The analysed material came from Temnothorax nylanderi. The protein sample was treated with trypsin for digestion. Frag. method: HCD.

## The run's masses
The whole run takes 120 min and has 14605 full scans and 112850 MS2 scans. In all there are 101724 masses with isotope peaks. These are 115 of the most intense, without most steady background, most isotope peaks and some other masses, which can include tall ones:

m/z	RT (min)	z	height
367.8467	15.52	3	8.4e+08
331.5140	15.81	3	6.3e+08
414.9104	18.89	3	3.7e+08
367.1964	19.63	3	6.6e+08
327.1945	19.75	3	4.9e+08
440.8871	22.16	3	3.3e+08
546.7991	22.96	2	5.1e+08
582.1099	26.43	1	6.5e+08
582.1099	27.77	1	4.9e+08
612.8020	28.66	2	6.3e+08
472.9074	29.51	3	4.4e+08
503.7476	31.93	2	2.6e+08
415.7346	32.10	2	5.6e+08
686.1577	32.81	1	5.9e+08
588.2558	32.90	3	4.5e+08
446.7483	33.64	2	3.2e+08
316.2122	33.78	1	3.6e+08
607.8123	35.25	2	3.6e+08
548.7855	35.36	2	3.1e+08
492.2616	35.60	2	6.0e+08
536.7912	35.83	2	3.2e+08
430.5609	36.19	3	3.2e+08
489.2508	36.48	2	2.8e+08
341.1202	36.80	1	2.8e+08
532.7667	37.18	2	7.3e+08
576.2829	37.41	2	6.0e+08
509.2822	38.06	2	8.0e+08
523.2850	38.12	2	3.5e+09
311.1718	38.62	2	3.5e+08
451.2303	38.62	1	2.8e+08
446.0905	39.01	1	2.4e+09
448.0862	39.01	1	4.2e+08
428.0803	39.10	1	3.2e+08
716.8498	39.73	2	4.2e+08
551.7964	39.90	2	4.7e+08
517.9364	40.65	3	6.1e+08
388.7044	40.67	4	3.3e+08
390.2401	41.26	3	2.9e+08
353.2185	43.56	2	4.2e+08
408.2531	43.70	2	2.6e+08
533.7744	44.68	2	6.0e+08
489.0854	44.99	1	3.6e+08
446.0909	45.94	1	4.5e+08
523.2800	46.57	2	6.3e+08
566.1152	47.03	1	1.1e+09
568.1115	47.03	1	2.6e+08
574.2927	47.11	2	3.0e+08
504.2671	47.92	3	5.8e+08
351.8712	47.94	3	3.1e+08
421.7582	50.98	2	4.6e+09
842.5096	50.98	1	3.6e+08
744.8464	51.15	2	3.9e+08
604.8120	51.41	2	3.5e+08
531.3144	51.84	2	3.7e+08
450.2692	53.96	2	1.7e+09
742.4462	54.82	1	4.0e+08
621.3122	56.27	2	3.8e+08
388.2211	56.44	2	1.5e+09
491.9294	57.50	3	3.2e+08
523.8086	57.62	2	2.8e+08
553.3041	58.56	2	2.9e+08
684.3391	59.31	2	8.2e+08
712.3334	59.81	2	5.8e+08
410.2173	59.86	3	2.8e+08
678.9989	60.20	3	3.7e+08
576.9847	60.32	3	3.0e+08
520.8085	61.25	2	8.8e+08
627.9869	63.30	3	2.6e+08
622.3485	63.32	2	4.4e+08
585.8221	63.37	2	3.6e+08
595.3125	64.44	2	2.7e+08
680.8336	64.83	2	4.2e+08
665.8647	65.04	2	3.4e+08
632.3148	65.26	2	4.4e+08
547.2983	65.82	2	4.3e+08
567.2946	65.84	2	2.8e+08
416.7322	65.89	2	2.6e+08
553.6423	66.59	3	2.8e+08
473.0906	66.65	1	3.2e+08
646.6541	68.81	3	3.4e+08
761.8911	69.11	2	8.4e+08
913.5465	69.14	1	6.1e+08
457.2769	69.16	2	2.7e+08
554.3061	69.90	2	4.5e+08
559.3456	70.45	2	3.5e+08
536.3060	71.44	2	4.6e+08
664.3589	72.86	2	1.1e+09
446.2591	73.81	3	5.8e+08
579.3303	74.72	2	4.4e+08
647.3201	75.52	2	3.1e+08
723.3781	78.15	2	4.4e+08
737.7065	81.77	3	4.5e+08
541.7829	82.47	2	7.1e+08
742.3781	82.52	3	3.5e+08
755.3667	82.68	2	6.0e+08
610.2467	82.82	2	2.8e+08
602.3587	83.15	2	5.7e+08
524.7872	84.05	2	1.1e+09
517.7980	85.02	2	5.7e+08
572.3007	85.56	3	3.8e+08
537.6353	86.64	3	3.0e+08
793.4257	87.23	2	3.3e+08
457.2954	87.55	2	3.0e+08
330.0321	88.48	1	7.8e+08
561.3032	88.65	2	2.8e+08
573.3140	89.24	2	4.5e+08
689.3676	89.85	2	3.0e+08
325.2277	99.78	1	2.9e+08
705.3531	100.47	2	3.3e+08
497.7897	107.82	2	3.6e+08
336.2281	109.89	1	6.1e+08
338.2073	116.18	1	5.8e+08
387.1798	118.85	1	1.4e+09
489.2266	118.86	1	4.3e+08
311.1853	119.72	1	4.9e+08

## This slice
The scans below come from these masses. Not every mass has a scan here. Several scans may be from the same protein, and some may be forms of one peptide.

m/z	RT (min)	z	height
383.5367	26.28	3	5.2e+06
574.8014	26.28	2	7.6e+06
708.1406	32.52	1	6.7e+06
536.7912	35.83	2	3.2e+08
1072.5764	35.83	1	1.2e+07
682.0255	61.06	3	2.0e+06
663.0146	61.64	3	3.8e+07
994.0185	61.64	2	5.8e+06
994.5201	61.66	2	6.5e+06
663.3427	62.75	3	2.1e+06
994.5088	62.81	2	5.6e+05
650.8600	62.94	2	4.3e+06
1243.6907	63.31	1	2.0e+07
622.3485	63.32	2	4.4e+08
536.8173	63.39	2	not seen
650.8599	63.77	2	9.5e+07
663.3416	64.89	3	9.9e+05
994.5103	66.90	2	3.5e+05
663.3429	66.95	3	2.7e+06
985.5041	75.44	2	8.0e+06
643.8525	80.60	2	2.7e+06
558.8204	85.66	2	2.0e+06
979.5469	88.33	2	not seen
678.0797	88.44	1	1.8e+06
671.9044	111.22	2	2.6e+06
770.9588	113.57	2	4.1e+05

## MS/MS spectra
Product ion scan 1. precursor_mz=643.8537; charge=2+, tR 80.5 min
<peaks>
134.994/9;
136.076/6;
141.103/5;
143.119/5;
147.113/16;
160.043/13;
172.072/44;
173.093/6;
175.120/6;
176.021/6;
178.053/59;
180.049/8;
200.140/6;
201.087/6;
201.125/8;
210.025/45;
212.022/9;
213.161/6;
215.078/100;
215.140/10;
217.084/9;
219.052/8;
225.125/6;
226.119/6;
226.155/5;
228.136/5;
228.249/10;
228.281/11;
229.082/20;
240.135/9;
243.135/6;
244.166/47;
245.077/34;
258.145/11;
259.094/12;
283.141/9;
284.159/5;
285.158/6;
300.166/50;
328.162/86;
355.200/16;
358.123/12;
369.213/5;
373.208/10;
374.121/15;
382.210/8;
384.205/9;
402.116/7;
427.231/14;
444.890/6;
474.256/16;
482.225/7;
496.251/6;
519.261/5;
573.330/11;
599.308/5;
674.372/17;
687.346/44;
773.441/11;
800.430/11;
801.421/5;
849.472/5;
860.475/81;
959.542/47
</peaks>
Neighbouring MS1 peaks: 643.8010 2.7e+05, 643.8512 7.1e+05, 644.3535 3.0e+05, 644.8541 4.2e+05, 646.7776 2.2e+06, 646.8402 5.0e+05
Sequence: (+43.01)-GNLVSVTVTEPK [0.85]
Source protein: Apolipophorins (DBV15_00558, A0A4S2KSG0, Temnothorax longispinosus)
Fragment matches: b2+ 215.078, b3+ 328.162, y8+ 860.475, a3+ 300.166, y9+ 959.542, y2+ 244.166, y6+ 674.372, y1+ 147.113, y3-H2O+ 355.200, y4+ 474.256, b4+ 427.231, y5+ 573.330, y7+ 773.441, y3+ 373.208, internal VT 201.125, internal LV 213.161, internal NL-CO 200.140, b5-H2O+ 496.251, y2-H2O+ 226.155, internal NL 228.136

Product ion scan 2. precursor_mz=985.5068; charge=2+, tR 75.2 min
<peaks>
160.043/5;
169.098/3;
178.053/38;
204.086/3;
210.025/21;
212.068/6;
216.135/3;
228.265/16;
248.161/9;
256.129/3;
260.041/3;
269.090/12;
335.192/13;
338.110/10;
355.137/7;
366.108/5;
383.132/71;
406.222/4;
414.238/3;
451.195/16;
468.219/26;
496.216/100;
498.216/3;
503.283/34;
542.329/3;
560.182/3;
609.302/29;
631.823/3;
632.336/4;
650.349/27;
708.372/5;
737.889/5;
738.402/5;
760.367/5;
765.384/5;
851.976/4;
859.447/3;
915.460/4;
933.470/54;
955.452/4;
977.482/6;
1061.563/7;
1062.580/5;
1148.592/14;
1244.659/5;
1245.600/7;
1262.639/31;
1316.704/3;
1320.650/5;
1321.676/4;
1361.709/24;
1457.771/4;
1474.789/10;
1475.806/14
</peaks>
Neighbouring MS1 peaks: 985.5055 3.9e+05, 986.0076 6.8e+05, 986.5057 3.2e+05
Sequence: N(-17.03)NGNILVNSKPADFPASTK [0.35] / NN(-17.03)GNILVNSKPADFPASTK [0.35]
Source protein: Apolipophorins (DBV15_00558, A0A4S2KSG0, Temnothorax longispinosus), if the peptide is right
Fragment matches (first sequence): b5+ 496.216, b4+ 383.132, y9+ 933.470, y5+ 503.283, y12+ 1262.639, b6+ 609.302, y6+ 650.349, a5+ 468.219, y13+ 1361.709, y11+ 1148.592, y3+ 335.192, b3+ 269.090, y14+ 1474.789, y2+ 248.161, y12-NH3+ 1245.600, a4+ 355.137, y10+ 1061.563, b2+ 212.068, y7+ 765.384, b7+ 708.372, b13+ 1320.650, b4-NH3+ 366.108, y9-H2O+ 915.460, y6-H2O+ 632.336, y14-NH3+ 1457.771, internal SK 216.135, internal LVNS 414.238, y12++ 631.823, internal PAS 256.129, internal PA 169.098

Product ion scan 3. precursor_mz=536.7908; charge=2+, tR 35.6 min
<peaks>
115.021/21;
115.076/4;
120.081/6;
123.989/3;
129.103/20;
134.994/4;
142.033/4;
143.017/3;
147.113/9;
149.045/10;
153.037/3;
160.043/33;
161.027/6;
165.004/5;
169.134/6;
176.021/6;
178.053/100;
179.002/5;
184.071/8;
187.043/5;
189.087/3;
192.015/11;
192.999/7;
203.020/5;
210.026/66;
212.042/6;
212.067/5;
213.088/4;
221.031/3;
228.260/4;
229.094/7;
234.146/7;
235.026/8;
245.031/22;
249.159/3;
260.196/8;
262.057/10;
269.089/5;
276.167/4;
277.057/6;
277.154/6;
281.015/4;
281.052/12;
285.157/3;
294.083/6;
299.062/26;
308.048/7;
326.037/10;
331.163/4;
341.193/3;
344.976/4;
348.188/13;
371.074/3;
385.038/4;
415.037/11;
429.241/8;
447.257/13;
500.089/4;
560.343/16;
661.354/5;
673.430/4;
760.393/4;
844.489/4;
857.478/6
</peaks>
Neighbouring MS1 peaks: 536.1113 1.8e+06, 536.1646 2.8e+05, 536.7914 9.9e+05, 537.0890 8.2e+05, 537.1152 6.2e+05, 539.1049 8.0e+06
Sequence: NNGNILVNSK [0.90]
Source protein: Apolipophorins (DBV15_00558, A0A4S2KSG0, Temnothorax longispinosus)
Fragment matches: y1-H2O+ 129.103, y5+ 560.343, y4+ 447.257, y3+ 348.188, y1+ 147.113, y4-H2O+ 429.241, y2+ 234.146, b2+ 229.094, b3-NH3+ 269.089, b2-NH3+ 212.067, y8+ 844.489, y6+ 673.430, y3-NH3+ 331.163

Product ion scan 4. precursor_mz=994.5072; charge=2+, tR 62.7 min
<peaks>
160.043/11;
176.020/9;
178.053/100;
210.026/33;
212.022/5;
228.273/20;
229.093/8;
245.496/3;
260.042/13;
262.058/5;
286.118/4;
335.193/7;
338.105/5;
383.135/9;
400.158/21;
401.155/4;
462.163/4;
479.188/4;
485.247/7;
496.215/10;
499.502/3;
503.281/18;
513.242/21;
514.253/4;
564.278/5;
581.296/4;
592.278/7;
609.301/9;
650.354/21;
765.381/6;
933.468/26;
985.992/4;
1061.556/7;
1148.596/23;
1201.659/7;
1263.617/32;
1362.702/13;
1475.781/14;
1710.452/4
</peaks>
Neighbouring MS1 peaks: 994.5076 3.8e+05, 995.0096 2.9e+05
Compared with scan 3, the neutral mass is about 915.43 Da heavier. Recurring here: scan 3's b2+. Shifted by that mass: scan 3's y3+ to 1263.617 (y12+ here), y4+ to 1362.702 (y13+ here), y5+ to 1475.781 (y14+ here).
Sequence: NNGNILVN(+0.98)SKPADFPASTK [0.99]
Source protein: Apolipophorins (DBV15_00558, A0A4S2KSG0, Temnothorax longispinosus)
Fragment matches: y12+ 1263.617, y9+ 933.468, y11+ 1148.596, y6+ 650.354, b4+ 400.158, b5+ 513.242, y5+ 503.281, y14+ 1475.781, y13+ 1362.702, b5-NH3+ 496.215, b6-NH3+ 609.301, b4-NH3+ 383.135, b2+ 229.093, y3+ 335.193, y10+ 1061.556, a5+ 485.247, y7+ 765.381, prec-NH3++ 985.992, b3+ 286.118

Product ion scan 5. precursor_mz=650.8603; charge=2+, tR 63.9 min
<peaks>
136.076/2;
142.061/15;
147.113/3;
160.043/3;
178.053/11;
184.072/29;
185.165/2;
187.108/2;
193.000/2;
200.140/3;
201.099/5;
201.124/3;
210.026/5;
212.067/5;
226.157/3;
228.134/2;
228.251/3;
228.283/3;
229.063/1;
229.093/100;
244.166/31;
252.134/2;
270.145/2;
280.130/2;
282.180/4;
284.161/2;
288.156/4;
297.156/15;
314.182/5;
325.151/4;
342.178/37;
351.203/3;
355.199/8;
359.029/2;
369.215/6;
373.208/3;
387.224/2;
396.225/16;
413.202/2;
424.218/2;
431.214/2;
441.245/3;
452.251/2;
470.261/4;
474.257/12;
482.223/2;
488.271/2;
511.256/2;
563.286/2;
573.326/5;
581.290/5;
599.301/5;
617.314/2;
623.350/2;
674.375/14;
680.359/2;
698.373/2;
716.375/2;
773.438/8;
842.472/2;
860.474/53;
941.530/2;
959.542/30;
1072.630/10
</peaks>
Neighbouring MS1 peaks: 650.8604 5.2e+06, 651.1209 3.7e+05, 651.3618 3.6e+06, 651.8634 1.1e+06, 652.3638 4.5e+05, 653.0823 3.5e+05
Compared with scan 1, this peptide measures about 14.01 Da heavier. Recurring here: that scan's y2+, y3+, y4+, y5+, y6+, y7+, y8+ and y9+. Shifted by that mass: that scan's b2+ to 229.093, b3+ to 342.178, b4+ to 441.245.
Sequence: (+57.02)-GNLVSVTVTEPK [0.55]
Source protein: Apolipophorins (DBV15_00558, A0A4S2KSG0, Temnothorax longispinosus), if the peptide is right
Fragment matches: b2+ 229.093, y8+ 860.474, b3+ 342.178, y2+ 244.166, y9+ 959.542, y6+ 674.375, y4+ 474.257, y10+ 1072.630, y7+ 773.438, y3-H2O+ 355.199, b2-NH3+ 212.067, a3+ 314.182, y5+ 573.326, a2+ 201.099, internal SVT 288.156, b3-NH3+ 325.151, internal VT 201.124, y2-H2O+ 226.157, y1+ 147.113, y3+ 373.208, internal NL-CO 200.140, b4+ 441.245, internal SVT-H2O 270.145, internal NL 228.134, internal VS 187.108, internal TVTE 431.214, y9-H2O+ 941.530, b4-NH3+ 424.218, b5-NH3+ 511.256, y7++ 387.224

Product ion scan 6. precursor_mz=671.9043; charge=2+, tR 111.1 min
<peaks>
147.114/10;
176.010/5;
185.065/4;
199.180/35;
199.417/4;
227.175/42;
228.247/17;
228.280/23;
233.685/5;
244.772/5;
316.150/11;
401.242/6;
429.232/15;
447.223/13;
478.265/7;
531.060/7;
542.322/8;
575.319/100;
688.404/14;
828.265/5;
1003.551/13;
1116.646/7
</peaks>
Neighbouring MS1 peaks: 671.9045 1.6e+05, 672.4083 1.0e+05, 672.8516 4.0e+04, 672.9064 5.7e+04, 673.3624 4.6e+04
Sequence: LLLSDIIPPFSK [0.99]
Source protein: Apolipophorins (DBV15_00558, A0A4S2KSG0, Temnothorax longispinosus)
Fragment matches: y5+ 575.319, b2+ 227.175, a2+ 199.180, internal LLSD 429.232, y6+ 688.404, y9+ 1003.551, internal LSD 316.150, y1+ 147.114, b5+ 542.322, y4+ 478.265, y10+ 1116.646, y7++ 401.242

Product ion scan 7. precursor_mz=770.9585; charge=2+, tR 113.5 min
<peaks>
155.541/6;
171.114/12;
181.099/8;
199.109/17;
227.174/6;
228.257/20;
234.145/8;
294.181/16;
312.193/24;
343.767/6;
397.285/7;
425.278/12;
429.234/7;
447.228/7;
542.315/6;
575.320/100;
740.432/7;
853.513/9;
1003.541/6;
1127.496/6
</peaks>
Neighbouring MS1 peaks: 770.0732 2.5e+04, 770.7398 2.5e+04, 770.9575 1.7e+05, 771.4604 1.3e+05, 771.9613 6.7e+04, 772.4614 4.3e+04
Relative to scan 6, this peptide measures about 198.11 Da heavier. The peaks in common include scan 6's y5+ and y9+. Shifted by that mass: scan 6's b2+ to 425.278 (b4+ here), b5+ to 740.432 (b7+ here).
Sequence: PTLLLSDIIPPFSK [0.99]
Source protein: Apolipophorins (DBV15_00558, A0A4S2KSG0, Temnothorax longispinosus)
Fragment matches: y5+ 575.320, b3+ 312.193, b2+ 199.109, b3-H2O+ 294.181, a2+ 171.114, b4+ 425.278, b8+ 853.513, b2-H2O+ 181.099, y2+ 234.145, internal LLSD 429.234, a4+ 397.285, b7+ 740.432, y9+ 1003.541

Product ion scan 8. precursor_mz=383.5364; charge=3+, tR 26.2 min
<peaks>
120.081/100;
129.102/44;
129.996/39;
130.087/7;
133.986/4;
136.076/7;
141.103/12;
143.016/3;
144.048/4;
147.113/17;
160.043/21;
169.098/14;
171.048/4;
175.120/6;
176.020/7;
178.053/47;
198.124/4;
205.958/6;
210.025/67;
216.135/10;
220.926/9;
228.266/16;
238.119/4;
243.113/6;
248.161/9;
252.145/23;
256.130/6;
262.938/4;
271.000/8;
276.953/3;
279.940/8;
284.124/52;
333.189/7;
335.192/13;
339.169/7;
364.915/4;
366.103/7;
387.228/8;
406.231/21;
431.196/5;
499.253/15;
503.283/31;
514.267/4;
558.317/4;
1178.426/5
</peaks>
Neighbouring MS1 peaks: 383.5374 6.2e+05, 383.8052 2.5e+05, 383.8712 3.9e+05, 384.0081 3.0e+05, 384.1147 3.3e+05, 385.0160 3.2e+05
Sequence: SKPADFPASTK [0.99]
Source protein: Apolipophorins (DBV15_00558, A0A4S2KSG0, Temnothorax longispinosus)
Fragment matches: imm(F) 120.081, internal PAD 284.124, y1-H2O+ 129.102, y5+ 503.283, y5++ 252.145, y4+ 406.231, y1+ 147.113, b5+ 499.253, y3+ 335.192, b2+ 216.135, y2+ 248.161, y1-NH3+ 130.087, internal PAS 256.130, internal PADF 431.196, internal PAS-H2O 238.119, b2-H2O+ 198.124

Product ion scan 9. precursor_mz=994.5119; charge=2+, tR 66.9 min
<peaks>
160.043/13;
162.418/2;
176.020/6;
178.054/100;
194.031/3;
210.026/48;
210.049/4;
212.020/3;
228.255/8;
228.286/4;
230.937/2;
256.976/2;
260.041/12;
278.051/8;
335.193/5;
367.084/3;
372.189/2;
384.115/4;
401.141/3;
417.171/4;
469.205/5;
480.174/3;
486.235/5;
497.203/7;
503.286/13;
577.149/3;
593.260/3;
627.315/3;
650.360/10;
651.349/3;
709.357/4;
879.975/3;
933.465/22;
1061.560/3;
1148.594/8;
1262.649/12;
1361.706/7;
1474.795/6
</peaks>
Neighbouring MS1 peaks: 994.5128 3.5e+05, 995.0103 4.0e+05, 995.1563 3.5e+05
Same precursor as scan 4, but 4 min later. A modification may sit on another residue here, which would move the fragments between the two sites. Shared peaks include scan 4's y3+, y5+, y6+, y9+, y10+ and y11+.
Sequence: NN(+0.98)GNILVNSKPADFPASTK [0.85]
Source protein: Apolipophorins (DBV15_00558, A0A4S2KSG0, Temnothorax longispinosus)
Fragment matches: y9+ 933.465, y5+ 503.286, y12+ 1262.649, y6+ 650.360, y11+ 1148.594, b5-NH3+ 497.203, y13+ 1361.706, y14+ 1474.795, y3+ 335.193, b7-NH3+ 709.357, b4-NH3+ 384.115, y10+ 1061.560, b4+ 401.141, b6+ 627.315, y17++ 879.975

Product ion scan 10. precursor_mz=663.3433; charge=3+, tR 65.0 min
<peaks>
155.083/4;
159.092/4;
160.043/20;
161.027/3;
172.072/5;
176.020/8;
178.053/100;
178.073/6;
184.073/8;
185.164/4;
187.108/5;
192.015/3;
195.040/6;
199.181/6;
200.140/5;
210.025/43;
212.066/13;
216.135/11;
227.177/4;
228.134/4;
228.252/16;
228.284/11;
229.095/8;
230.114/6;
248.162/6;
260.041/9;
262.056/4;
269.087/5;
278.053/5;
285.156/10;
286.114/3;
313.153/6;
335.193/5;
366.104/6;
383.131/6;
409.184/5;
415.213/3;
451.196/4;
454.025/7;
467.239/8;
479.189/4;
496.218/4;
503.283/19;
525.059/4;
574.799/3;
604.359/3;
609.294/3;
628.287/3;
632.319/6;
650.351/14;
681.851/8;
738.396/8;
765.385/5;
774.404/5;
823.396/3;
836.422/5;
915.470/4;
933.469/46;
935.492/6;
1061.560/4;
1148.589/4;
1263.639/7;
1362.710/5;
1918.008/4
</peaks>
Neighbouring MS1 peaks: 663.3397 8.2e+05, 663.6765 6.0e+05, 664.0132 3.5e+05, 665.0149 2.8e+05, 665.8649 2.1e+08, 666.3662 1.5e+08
Same neutral mass as scan 9, at another charge, but 2 min earlier. A modification may sit on another residue here, which would move the fragments between the two sites. Shared peaks include scan 9's y3+, y5+, y6+, y9+, y10+ and y11+.
Sequence: NNGNILVN(+0.98)SKPADFPASTK [0.99]
Source protein: Apolipophorins (DBV15_00558, A0A4S2KSG0, Temnothorax longispinosus)
Fragment matches: y9+ 933.469, y5+ 503.283, y6+ 650.351, b2-NH3+ 212.066, internal GNI 285.156, b2+ 229.095, y9++ 467.239, y13++ 681.851, y14++ 738.396, y12+ 1263.639, y12++ 632.319, y2+ 248.162, b4-NH3+ 383.131, y8+ 836.422, y7+ 765.385, b3-NH3+ 269.087, y3+ 335.193, y13+ 1362.710, y10+ 1061.560, y11+ 1148.589, y3-H2O++ 159.092, b5-NH3+ 496.218, y9-H2O+ 915.470, b6-NH3+ 609.294, b8-NH3+ 823.396, b3+ 286.114, y11++ 574.799

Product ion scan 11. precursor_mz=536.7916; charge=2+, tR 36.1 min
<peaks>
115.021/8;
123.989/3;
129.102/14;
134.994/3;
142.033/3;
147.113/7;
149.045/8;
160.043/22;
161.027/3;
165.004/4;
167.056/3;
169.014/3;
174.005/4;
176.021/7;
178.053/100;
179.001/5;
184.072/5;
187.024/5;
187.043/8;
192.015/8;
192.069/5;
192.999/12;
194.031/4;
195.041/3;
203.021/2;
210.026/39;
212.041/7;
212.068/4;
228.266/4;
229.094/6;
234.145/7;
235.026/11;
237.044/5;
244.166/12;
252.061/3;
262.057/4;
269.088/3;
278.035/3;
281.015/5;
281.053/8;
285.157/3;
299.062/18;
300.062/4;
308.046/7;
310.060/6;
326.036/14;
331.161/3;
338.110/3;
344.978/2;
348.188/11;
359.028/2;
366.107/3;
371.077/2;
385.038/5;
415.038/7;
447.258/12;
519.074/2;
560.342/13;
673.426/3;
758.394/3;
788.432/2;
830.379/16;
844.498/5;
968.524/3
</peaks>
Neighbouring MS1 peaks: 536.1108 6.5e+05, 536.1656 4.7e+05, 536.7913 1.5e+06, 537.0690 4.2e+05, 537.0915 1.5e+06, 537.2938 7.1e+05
The same precursor as scan 3. Recurring here: scan 3's b2+, y1+, y2+, y3+, y4+, y5+, y6+ and y8+.
Sequence: NNGNILVNSK [0.90]
Source protein: Apolipophorins (DBV15_00558, A0A4S2KSG0, Temnothorax longispinosus)
Fragment matches: y1-H2O+ 129.102, y5+ 560.342, y4+ 447.258, y3+ 348.188, y2+ 234.145, y1+ 147.113, b2+ 229.094, y8+ 844.498, b2-NH3+ 212.068, y3-NH3+ 331.161, y6+ 673.426, b3-NH3+ 269.088

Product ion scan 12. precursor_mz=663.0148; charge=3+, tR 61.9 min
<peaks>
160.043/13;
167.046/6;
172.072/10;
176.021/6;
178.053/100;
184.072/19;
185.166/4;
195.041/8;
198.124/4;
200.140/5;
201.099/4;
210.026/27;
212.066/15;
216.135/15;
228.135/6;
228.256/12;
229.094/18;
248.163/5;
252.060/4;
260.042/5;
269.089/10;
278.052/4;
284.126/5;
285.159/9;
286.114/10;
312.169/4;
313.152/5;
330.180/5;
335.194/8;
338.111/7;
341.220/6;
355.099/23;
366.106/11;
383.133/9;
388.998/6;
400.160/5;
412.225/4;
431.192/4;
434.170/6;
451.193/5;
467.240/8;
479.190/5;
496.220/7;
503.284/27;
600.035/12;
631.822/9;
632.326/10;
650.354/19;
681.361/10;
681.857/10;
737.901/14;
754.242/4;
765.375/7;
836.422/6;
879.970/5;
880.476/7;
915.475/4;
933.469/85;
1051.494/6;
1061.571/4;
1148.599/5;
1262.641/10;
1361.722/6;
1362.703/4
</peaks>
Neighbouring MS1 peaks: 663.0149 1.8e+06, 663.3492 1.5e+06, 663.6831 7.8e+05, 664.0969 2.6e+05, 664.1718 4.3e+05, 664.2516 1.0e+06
Relative to scan 4, the neutral mass is about 0.98 Da lighter. The peaks in common include scan 4's b4+, y3+, y5+, y6+, y7+, y9+, y10+ and y11+. Shifted by that mass: scan 4's y12+ to 1262.641, y13+ to 1361.722.
Sequence: NNGNILVNSKPADFPASTK [0.99]
Source protein: Apolipophorins (DBV15_00558, A0A4S2KSG0, Temnothorax longispinosus)
Fragment matches: y9+ 933.469, y5+ 503.284, y6+ 650.354, b2+ 229.094, internal SK 216.135, b2-NH3+ 212.066, y14++ 737.901, y13++ iso1 681.857, b3-NH3+ 269.089, b3+ 286.114, y12+ 1262.641, y12++ iso1 632.326, y13++ 681.361, internal NG 172.072, y12++ 631.822, b4-NH3+ 383.133, internal GNI 285.159, y9++ 467.240, y3+ 335.194, b5-NH3+ 496.220, y17++ iso1 880.476, y7+ 765.375, y8+ 836.422, internal NI 228.135, y13+ 1361.722, internal NIL 341.220, y11+ 1148.599, internal NSK 330.180, b4+ 400.160, y17++ 879.970, internal PAD 284.126, internal NI-CO 200.140, y2+ 248.163, internal SK-H2O 198.124, internal PADF 431.192, internal NSK-H2O 312.169, y10+ 1061.571, a2+ 201.099

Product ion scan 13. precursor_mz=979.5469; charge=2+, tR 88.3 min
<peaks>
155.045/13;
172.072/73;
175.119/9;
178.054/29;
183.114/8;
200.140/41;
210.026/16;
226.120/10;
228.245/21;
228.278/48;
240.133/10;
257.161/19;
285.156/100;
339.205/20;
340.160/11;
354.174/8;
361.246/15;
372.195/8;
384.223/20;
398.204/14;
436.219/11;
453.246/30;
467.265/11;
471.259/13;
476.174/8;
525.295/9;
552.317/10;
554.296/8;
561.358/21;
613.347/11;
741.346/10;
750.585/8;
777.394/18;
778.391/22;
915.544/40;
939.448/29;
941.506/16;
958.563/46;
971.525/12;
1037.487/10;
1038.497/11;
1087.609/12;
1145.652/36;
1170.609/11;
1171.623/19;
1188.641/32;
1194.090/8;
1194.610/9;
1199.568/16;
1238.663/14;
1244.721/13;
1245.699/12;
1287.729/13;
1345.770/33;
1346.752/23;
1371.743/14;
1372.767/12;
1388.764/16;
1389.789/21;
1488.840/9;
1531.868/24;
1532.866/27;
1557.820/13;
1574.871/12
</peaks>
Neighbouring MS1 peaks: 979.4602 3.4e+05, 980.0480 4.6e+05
Sequence: GNLVSVTVTEPK(+43.01)ESITLK [0.90]
Source protein: Apolipophorins (DBV15_00558, A0A4S2KSG0, Temnothorax longispinosus)
Fragment matches: b3+ 285.156, b2+ 172.072, y8+ 958.563, y10+ 1188.641, b5-H2O+ 453.246, y5+ 561.358, b4+ 384.223, a3+ 257.161, y10-NH3+ 1171.623, y12+ 1388.764, y3+ 361.246, y12-NH3+ 1371.743, internal EPK(+43.01) 398.204, b2-NH3+ 155.045, b5+ 471.259, y11+ 1287.729, y14-NH3+ 1557.820, y9+ 1087.609, y14+ 1574.871, b6-H2O+ 552.317

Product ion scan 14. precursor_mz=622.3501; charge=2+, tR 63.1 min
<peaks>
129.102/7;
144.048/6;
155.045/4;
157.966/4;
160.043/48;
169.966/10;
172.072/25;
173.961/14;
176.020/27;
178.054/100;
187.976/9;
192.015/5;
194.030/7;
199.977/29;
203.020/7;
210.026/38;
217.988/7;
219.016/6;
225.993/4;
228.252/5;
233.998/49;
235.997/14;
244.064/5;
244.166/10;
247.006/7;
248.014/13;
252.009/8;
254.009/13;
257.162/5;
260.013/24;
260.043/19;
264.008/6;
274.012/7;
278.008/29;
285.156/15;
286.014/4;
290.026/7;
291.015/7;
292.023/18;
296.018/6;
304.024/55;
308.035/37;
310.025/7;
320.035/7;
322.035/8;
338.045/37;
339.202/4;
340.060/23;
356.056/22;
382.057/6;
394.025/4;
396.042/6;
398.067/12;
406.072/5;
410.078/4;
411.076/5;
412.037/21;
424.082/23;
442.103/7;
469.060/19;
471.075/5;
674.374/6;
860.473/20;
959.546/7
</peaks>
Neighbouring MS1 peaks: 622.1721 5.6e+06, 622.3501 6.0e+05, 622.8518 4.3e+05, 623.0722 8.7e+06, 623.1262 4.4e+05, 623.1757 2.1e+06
Against scan 1, the neutral mass is about 43.01 Da lighter. The peaks in common include scan 1's y2+, y6+, y8+ and y9+. Moved by the same mass: that scan's b2+ to 172.072, b3+ to 285.156.
Sequence: GNLVSVTVTEPK [0.90]
Source protein: Apolipophorins (DBV15_00558, A0A4S2KSG0, Temnothorax longispinosus)
Fragment matches: b2+ 172.072, y8+ 860.473, b3+ 285.156, y2+ 244.166, y9+ 959.546, y1-H2O+ 129.102, y6+ 674.374, a3+ 257.162, b2-NH3+ 155.045

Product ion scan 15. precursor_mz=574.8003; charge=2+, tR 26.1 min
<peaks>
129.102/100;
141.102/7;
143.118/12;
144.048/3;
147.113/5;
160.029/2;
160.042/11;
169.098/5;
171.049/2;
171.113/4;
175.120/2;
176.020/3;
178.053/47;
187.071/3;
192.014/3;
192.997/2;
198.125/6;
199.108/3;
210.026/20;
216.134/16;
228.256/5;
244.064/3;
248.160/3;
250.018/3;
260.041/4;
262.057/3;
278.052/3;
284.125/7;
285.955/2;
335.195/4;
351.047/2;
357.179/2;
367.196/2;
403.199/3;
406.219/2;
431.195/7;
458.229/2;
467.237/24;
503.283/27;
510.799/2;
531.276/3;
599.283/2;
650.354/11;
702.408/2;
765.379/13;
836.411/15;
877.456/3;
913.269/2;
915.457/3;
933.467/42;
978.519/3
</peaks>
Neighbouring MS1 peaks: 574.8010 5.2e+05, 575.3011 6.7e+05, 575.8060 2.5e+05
The same neutral mass as scan 8, at another charge and at about the same time. The peaks in common include that scan's b2+, y1+, y2+, y3+ and y5+.
Sequence: SKPADFPASTK [0.99]
Source protein: Apolipophorins (DBV15_00558, A0A4S2KSG0, Temnothorax longispinosus)
Fragment matches: y1-H2O+ 129.102, y9+ 933.467, y5+ 503.283, y9++ 467.237, b2+ 216.134, y8+ 836.411, y7+ 765.379, y6+ 650.354, internal PAD 284.125, internal PADF 431.195, b2-H2O+ 198.125, y1+ 147.113, y3+ 335.195, y9-H2O+ 915.457, b2-NH3+ 199.108, internal FPAS 403.199, y2+ 248.160, internal PAST 357.179, y9-H2O++ 458.229, internal PADFPA 599.283, b4-NH3+ 367.196

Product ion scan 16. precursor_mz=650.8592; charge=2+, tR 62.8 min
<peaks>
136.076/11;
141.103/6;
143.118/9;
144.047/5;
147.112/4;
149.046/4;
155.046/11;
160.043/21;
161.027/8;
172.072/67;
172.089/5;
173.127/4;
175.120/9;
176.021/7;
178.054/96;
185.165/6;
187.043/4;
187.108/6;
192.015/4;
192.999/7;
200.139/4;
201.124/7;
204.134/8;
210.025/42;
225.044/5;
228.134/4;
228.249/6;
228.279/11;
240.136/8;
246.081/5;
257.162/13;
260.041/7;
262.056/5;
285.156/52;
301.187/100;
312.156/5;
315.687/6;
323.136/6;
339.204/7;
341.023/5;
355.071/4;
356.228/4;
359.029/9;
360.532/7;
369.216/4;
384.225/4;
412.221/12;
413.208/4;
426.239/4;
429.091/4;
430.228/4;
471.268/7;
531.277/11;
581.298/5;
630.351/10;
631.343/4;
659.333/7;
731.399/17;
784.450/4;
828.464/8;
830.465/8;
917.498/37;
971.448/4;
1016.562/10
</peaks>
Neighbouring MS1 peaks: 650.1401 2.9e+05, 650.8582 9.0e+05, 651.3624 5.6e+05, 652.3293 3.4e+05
Against scan 14, the neutral mass is about 57.02 Da heavier. Recurring here: scan 14's b2+ and b3+. Moved by the same mass: scan 14's y2+ to 301.187, y6+ to 731.399, y8+ to 917.498, y9+ to 1016.562.
Sequence: GNLVSVTVTEPK(+57.02) [0.75]
Source protein: Apolipophorins (DBV15_00558, A0A4S2KSG0, Temnothorax longispinosus), if the peptide is right
Fragment matches: y2+ 301.187, b2+ 172.072, b3+ 285.156, y8+ 917.498, y6+ 731.399, a3+ 257.162, y3-H2O+ 412.221, b2-NH3+ 155.046, y4+ 531.277, y9+ 1016.562, y5+ 630.351, y1+ 204.134, y7+ 830.465, internal VT 201.124, y1-NH3+ 187.108, a4+ 356.228, y3-NH3+ 413.208, internal VT-CO 173.127, internal NL-CO 200.139, y3+ 430.228, b4+ 384.225, internal NL 228.134

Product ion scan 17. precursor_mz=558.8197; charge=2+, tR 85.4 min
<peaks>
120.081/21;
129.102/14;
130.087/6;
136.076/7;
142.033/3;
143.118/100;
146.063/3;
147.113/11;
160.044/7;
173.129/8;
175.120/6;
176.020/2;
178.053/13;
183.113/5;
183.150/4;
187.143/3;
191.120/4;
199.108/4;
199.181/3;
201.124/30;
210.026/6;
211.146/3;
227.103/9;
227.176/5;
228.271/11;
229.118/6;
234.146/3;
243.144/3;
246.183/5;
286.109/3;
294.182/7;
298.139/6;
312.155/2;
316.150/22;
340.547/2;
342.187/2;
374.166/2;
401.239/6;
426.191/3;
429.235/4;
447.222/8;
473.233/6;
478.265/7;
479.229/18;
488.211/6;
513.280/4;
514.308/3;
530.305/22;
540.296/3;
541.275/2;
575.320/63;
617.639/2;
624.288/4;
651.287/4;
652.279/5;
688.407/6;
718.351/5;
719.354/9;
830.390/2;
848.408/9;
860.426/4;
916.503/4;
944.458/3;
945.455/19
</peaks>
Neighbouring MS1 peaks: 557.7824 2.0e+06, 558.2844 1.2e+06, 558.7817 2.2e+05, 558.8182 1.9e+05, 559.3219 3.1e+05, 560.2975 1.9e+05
Relative to scan 6, the neutral mass is about 226.17 Da lighter. Recurring here: scan 6's y1+, y4+, y5+ and y6+. Moved by the same mass: that scan's b5+ to 316.150 (b3+ here).
Sequence: LSDIIPPFSK [0.99]
Source protein: Apolipophorins (DBV15_00558, A0A4S2KSG0, Temnothorax longispinosus)
Fragment matches: y5+ 575.320, b2+ 201.124, b3+ 316.150, imm(F) 120.081, y1-H2O+ 129.102, y1+ 147.113, a2+ 173.129, y4+ 478.265, y6+ 688.407, a4+ 401.239, b3-H2O+ 298.139, y1-NH3+ 130.087, b2-H2O+ 183.113, b4+ 429.235, y2+ 234.146

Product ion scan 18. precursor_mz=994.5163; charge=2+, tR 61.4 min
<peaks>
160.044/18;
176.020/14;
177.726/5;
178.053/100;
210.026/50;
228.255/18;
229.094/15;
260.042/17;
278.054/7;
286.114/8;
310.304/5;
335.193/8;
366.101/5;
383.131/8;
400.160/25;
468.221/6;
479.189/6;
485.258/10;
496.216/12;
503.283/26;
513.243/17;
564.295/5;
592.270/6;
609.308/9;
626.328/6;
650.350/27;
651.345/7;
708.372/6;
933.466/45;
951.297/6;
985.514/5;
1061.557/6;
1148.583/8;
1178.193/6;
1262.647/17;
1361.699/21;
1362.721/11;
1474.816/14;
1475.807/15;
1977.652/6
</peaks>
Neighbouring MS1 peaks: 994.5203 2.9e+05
Sequence: NNGNILVNSKPADFPASTK as its M+1 isotope [0.99]
Source protein: Apolipophorins (DBV15_00558, A0A4S2KSG0, Temnothorax longispinosus)
Fragment matches: y9+ 933.466, y6+ 650.350, y5+ 503.283, b4+ 400.160, y13+ 1361.699, b5+ 513.243, y12+ 1262.647, b2+ 229.094, y14+ iso1 1475.807, y14+ 1474.816, b5-NH3+ 496.216, b6-NH3+ 609.308, b3+ 286.114, b4-NH3+ 383.131, y3+ 335.193, y11+ 1148.583, b7-NH3+ 708.372, y10+ 1061.557, b6+ 626.328, prec-NH3++ 985.514

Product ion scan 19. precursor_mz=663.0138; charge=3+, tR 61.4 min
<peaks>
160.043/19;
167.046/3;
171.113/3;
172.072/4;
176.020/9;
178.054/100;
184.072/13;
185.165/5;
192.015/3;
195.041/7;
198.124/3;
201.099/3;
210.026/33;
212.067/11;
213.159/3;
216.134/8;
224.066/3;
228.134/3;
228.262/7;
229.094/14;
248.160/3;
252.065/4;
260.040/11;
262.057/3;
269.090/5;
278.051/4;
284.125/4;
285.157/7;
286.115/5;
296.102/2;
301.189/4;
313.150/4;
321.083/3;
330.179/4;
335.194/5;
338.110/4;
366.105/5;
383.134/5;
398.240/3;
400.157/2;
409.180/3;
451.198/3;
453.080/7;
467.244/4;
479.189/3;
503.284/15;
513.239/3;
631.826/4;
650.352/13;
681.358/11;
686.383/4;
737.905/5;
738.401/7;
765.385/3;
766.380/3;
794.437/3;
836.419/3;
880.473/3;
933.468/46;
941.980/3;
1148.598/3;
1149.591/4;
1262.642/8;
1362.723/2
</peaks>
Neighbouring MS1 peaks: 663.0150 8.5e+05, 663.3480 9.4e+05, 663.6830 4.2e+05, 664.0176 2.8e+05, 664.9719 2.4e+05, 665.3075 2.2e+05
The same precursor as scan 12. Shared peaks include scan 12's y8+, y9+, y9++, y11+, y12+, y12++, y13++ and y14++.
Sequence: NNGNILVNSKPADFPASTK [0.99]
Source protein: Apolipophorins (DBV15_00558, A0A4S2KSG0, Temnothorax longispinosus)
Fragment matches: y9+ 933.468, y5+ 503.284, b2+ 229.094, y6+ 650.352, b2-NH3+ 212.067, y13++ 681.358, y12+ 1262.642, y14++ iso1 738.401, internal GNI 285.157, y14++ 737.905, y3+ 335.194, b4-NH3+ 383.134, b3+ 286.115, b3-NH3+ 269.090, internal NSK 330.179, y12++ 631.826, y9++ 467.244, internal PAD 284.125, y11+ 1148.598, y2+ 248.160, y15++ 794.437, y8+ 836.419, y7+ 765.385, internal GNIL 398.240, a2+ 201.099, b5+ 513.239, b4+ 400.157

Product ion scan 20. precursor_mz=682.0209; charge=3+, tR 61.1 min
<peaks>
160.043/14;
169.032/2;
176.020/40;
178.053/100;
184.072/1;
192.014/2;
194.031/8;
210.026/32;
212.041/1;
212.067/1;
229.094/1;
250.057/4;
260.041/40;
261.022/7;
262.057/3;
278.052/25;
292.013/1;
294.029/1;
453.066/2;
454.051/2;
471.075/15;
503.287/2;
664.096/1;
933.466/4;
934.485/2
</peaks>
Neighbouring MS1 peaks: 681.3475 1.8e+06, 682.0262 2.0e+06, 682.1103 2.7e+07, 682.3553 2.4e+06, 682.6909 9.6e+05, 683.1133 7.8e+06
Sequence: NNGNILVNSK(+57.02)PADFPASTK [0.25] / (+57.02)-NNGNILVNSKPADFPASTK [0.10]
Source protein: Apolipophorins (DBV15_00558, A0A4S2KSG0, Temnothorax longispinosus), if the peptide is right
Fragment matches (first sequence): y9+ 933.466, y5+ 503.287, b2+ 229.094, b2-NH3+ 212.067

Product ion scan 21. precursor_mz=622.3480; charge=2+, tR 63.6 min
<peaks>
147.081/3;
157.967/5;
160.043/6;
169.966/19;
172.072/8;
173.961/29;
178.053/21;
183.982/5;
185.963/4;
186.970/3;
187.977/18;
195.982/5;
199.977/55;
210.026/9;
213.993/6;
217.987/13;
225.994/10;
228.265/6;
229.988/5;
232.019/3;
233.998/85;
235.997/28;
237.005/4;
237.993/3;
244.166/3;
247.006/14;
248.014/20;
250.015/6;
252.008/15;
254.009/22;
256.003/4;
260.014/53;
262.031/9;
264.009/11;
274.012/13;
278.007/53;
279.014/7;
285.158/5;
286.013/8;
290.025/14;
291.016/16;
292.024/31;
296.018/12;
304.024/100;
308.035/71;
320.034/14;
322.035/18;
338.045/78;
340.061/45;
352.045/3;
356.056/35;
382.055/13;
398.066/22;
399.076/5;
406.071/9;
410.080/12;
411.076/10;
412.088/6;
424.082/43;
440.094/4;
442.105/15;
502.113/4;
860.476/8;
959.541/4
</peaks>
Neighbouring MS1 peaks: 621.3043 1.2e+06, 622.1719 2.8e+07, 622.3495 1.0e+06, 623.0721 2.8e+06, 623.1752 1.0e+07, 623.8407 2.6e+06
Sequence: GNLVSVTVTEPK [0.45] / QRRIDISAER [0.05]
Source protein: Apolipophorins (DBV15_00558, A0A4S2KSG0, Temnothorax longispinosus), if the peptide is right
Fragment matches (first sequence): b2+ 172.072, y8+ 860.476, b3+ 285.158, y9+ 959.541, y2+ 244.166

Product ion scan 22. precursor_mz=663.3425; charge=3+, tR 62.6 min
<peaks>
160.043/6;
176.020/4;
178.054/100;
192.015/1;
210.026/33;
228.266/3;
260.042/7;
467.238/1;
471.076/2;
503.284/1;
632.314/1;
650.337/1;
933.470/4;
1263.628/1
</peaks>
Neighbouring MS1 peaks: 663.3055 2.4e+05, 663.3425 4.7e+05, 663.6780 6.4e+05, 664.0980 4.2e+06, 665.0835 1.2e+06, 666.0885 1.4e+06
Same precursor as scan 10, but 2 min earlier. Recurring here: that scan's y5+, y9+, y9++, y12+ and y12++.
Sequence: NNGNILVN(+0.98)SKPADFPASTK [0.55]
Source protein: Apolipophorins (DBV15_00558, A0A4S2KSG0, Temnothorax longispinosus), if the peptide is right
Fragment matches: y9+ 933.470, y12++ 632.314, y5+ 503.284, y12+ 1263.628, y9++ 467.238

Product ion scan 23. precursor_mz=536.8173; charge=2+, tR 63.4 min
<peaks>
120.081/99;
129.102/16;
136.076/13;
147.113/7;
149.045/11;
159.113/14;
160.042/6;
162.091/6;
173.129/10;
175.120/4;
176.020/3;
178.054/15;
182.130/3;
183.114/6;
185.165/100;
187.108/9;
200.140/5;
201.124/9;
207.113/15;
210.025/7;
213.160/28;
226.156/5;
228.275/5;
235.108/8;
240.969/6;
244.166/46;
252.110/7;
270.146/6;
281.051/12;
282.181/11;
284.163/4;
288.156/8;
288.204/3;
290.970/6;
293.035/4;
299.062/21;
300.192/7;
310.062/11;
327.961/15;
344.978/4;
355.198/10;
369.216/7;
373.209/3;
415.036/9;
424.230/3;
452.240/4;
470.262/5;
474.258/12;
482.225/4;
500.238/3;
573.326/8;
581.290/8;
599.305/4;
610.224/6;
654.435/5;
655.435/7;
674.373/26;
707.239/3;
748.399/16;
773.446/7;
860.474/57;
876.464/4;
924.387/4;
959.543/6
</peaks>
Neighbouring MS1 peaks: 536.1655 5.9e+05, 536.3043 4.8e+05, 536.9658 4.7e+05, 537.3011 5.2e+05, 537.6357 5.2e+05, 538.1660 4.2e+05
Against scan 14, the neutral mass is about 171.07 Da lighter. Recurring here: scan 14's y2+, y6+, y8+ and y9+.
Sequence: LVSVTVTEPK [0.99]
Source protein: Apolipophorins (DBV15_00558, A0A4S2KSG0, Temnothorax longispinosus)
Fragment matches: a2+ 185.165, y8+ 860.474, y2+ 244.166, b2+ 213.160, y6+ 674.373, y1-H2O+ 129.102, internal VS-CO 159.113, y4+ 474.258, b3-H2O+ 282.181, internal VT-CO 173.129, y3-H2O+ 355.198, internal VT 201.124, internal VS 187.108, internal SVT 288.156, y5+ 573.326, y7+ 773.446, y1+ 147.113, b3+ 300.192, y9+ 959.543, internal VT-H2O 183.114, internal SVT-H2O 270.146, y2-H2O+ 226.156, y3+ 373.209

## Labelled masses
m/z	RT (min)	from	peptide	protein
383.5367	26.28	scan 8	SKPADFPASTK	Apolipophorins (A0A4S2KSG0)
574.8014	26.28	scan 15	SKPADFPASTK	Apolipophorins (A0A4S2KSG0)
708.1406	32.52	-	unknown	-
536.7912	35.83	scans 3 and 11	NNGNILVNSK	Apolipophorins (A0A4S2KSG0)
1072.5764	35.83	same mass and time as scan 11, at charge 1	NNGNILVNSK	Apolipophorins (A0A4S2KSG0)
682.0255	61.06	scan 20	NNGNILVNSK(+57.02)PADFPASTK (only a guess)	Apolipophorins (A0A4S2KSG0), if the peptide is right
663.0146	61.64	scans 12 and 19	NNGNILVNSKPADFPASTK	Apolipophorins (A0A4S2KSG0)
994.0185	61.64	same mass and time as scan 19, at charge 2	NNGNILVNSKPADFPASTK	Apolipophorins (A0A4S2KSG0)
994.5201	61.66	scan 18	NNGNILVNSKPADFPASTK as its M+1 isotope	Apolipophorins (A0A4S2KSG0)
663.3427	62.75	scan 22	NNGNILVN(+0.98)SKPADFPASTK (uncertain)	Apolipophorins (A0A4S2KSG0), if the peptide is right
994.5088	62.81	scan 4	NNGNILVN(+0.98)SKPADFPASTK	Apolipophorins (A0A4S2KSG0)
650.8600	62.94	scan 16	GNLVSVTVTEPK(+57.02) (uncertain)	Apolipophorins (A0A4S2KSG0), if the peptide is right
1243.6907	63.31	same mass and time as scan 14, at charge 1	GNLVSVTVTEPK	Apolipophorins (A0A4S2KSG0)
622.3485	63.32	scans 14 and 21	GNLVSVTVTEPK	Apolipophorins (A0A4S2KSG0)
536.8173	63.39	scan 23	LVSVTVTEPK	Apolipophorins (A0A4S2KSG0)
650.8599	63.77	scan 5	(+57.02)-GNLVSVTVTEPK (uncertain)	Apolipophorins (A0A4S2KSG0), if the peptide is right
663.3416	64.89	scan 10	NNGNILVN(+0.98)SKPADFPASTK	Apolipophorins (A0A4S2KSG0)
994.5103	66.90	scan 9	NN(+0.98)GNILVNSKPADFPASTK	Apolipophorins (A0A4S2KSG0)
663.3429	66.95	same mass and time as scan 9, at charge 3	NN(+0.98)GNILVNSKPADFPASTK	Apolipophorins (A0A4S2KSG0)
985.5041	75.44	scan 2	N(-17.03)NGNILVNSKPADFPASTK (only a guess)	Apolipophorins (A0A4S2KSG0), if the peptide is right
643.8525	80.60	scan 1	(+43.01)-GNLVSVTVTEPK	Apolipophorins (A0A4S2KSG0)
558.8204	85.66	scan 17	LSDIIPPFSK	Apolipophorins (A0A4S2KSG0)
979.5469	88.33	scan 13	GNLVSVTVTEPK(+43.01)ESITLK	Apolipophorins (A0A4S2KSG0)
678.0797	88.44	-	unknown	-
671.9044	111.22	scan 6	LLLSDIIPPFSK	Apolipophorins (A0A4S2KSG0)
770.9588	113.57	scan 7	PTLLLSDIIPPFSK	Apolipophorins (A0A4S2KSG0)

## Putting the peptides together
- Scans 1, 3, 4, 6, 7, 8, 9, 10, 11, 12, 13, 14, 15, 17, 18, 19 and 23: 9 peptides of Apolipophorins (DBV15_00558, A0A4S2KSG0, Temnothorax longispinosus). These scans cover residues 2849-2862 and 2908-2944 of its 3437 residues. Scans 2, 5, 16, 20, 21 and 22 may belong here too.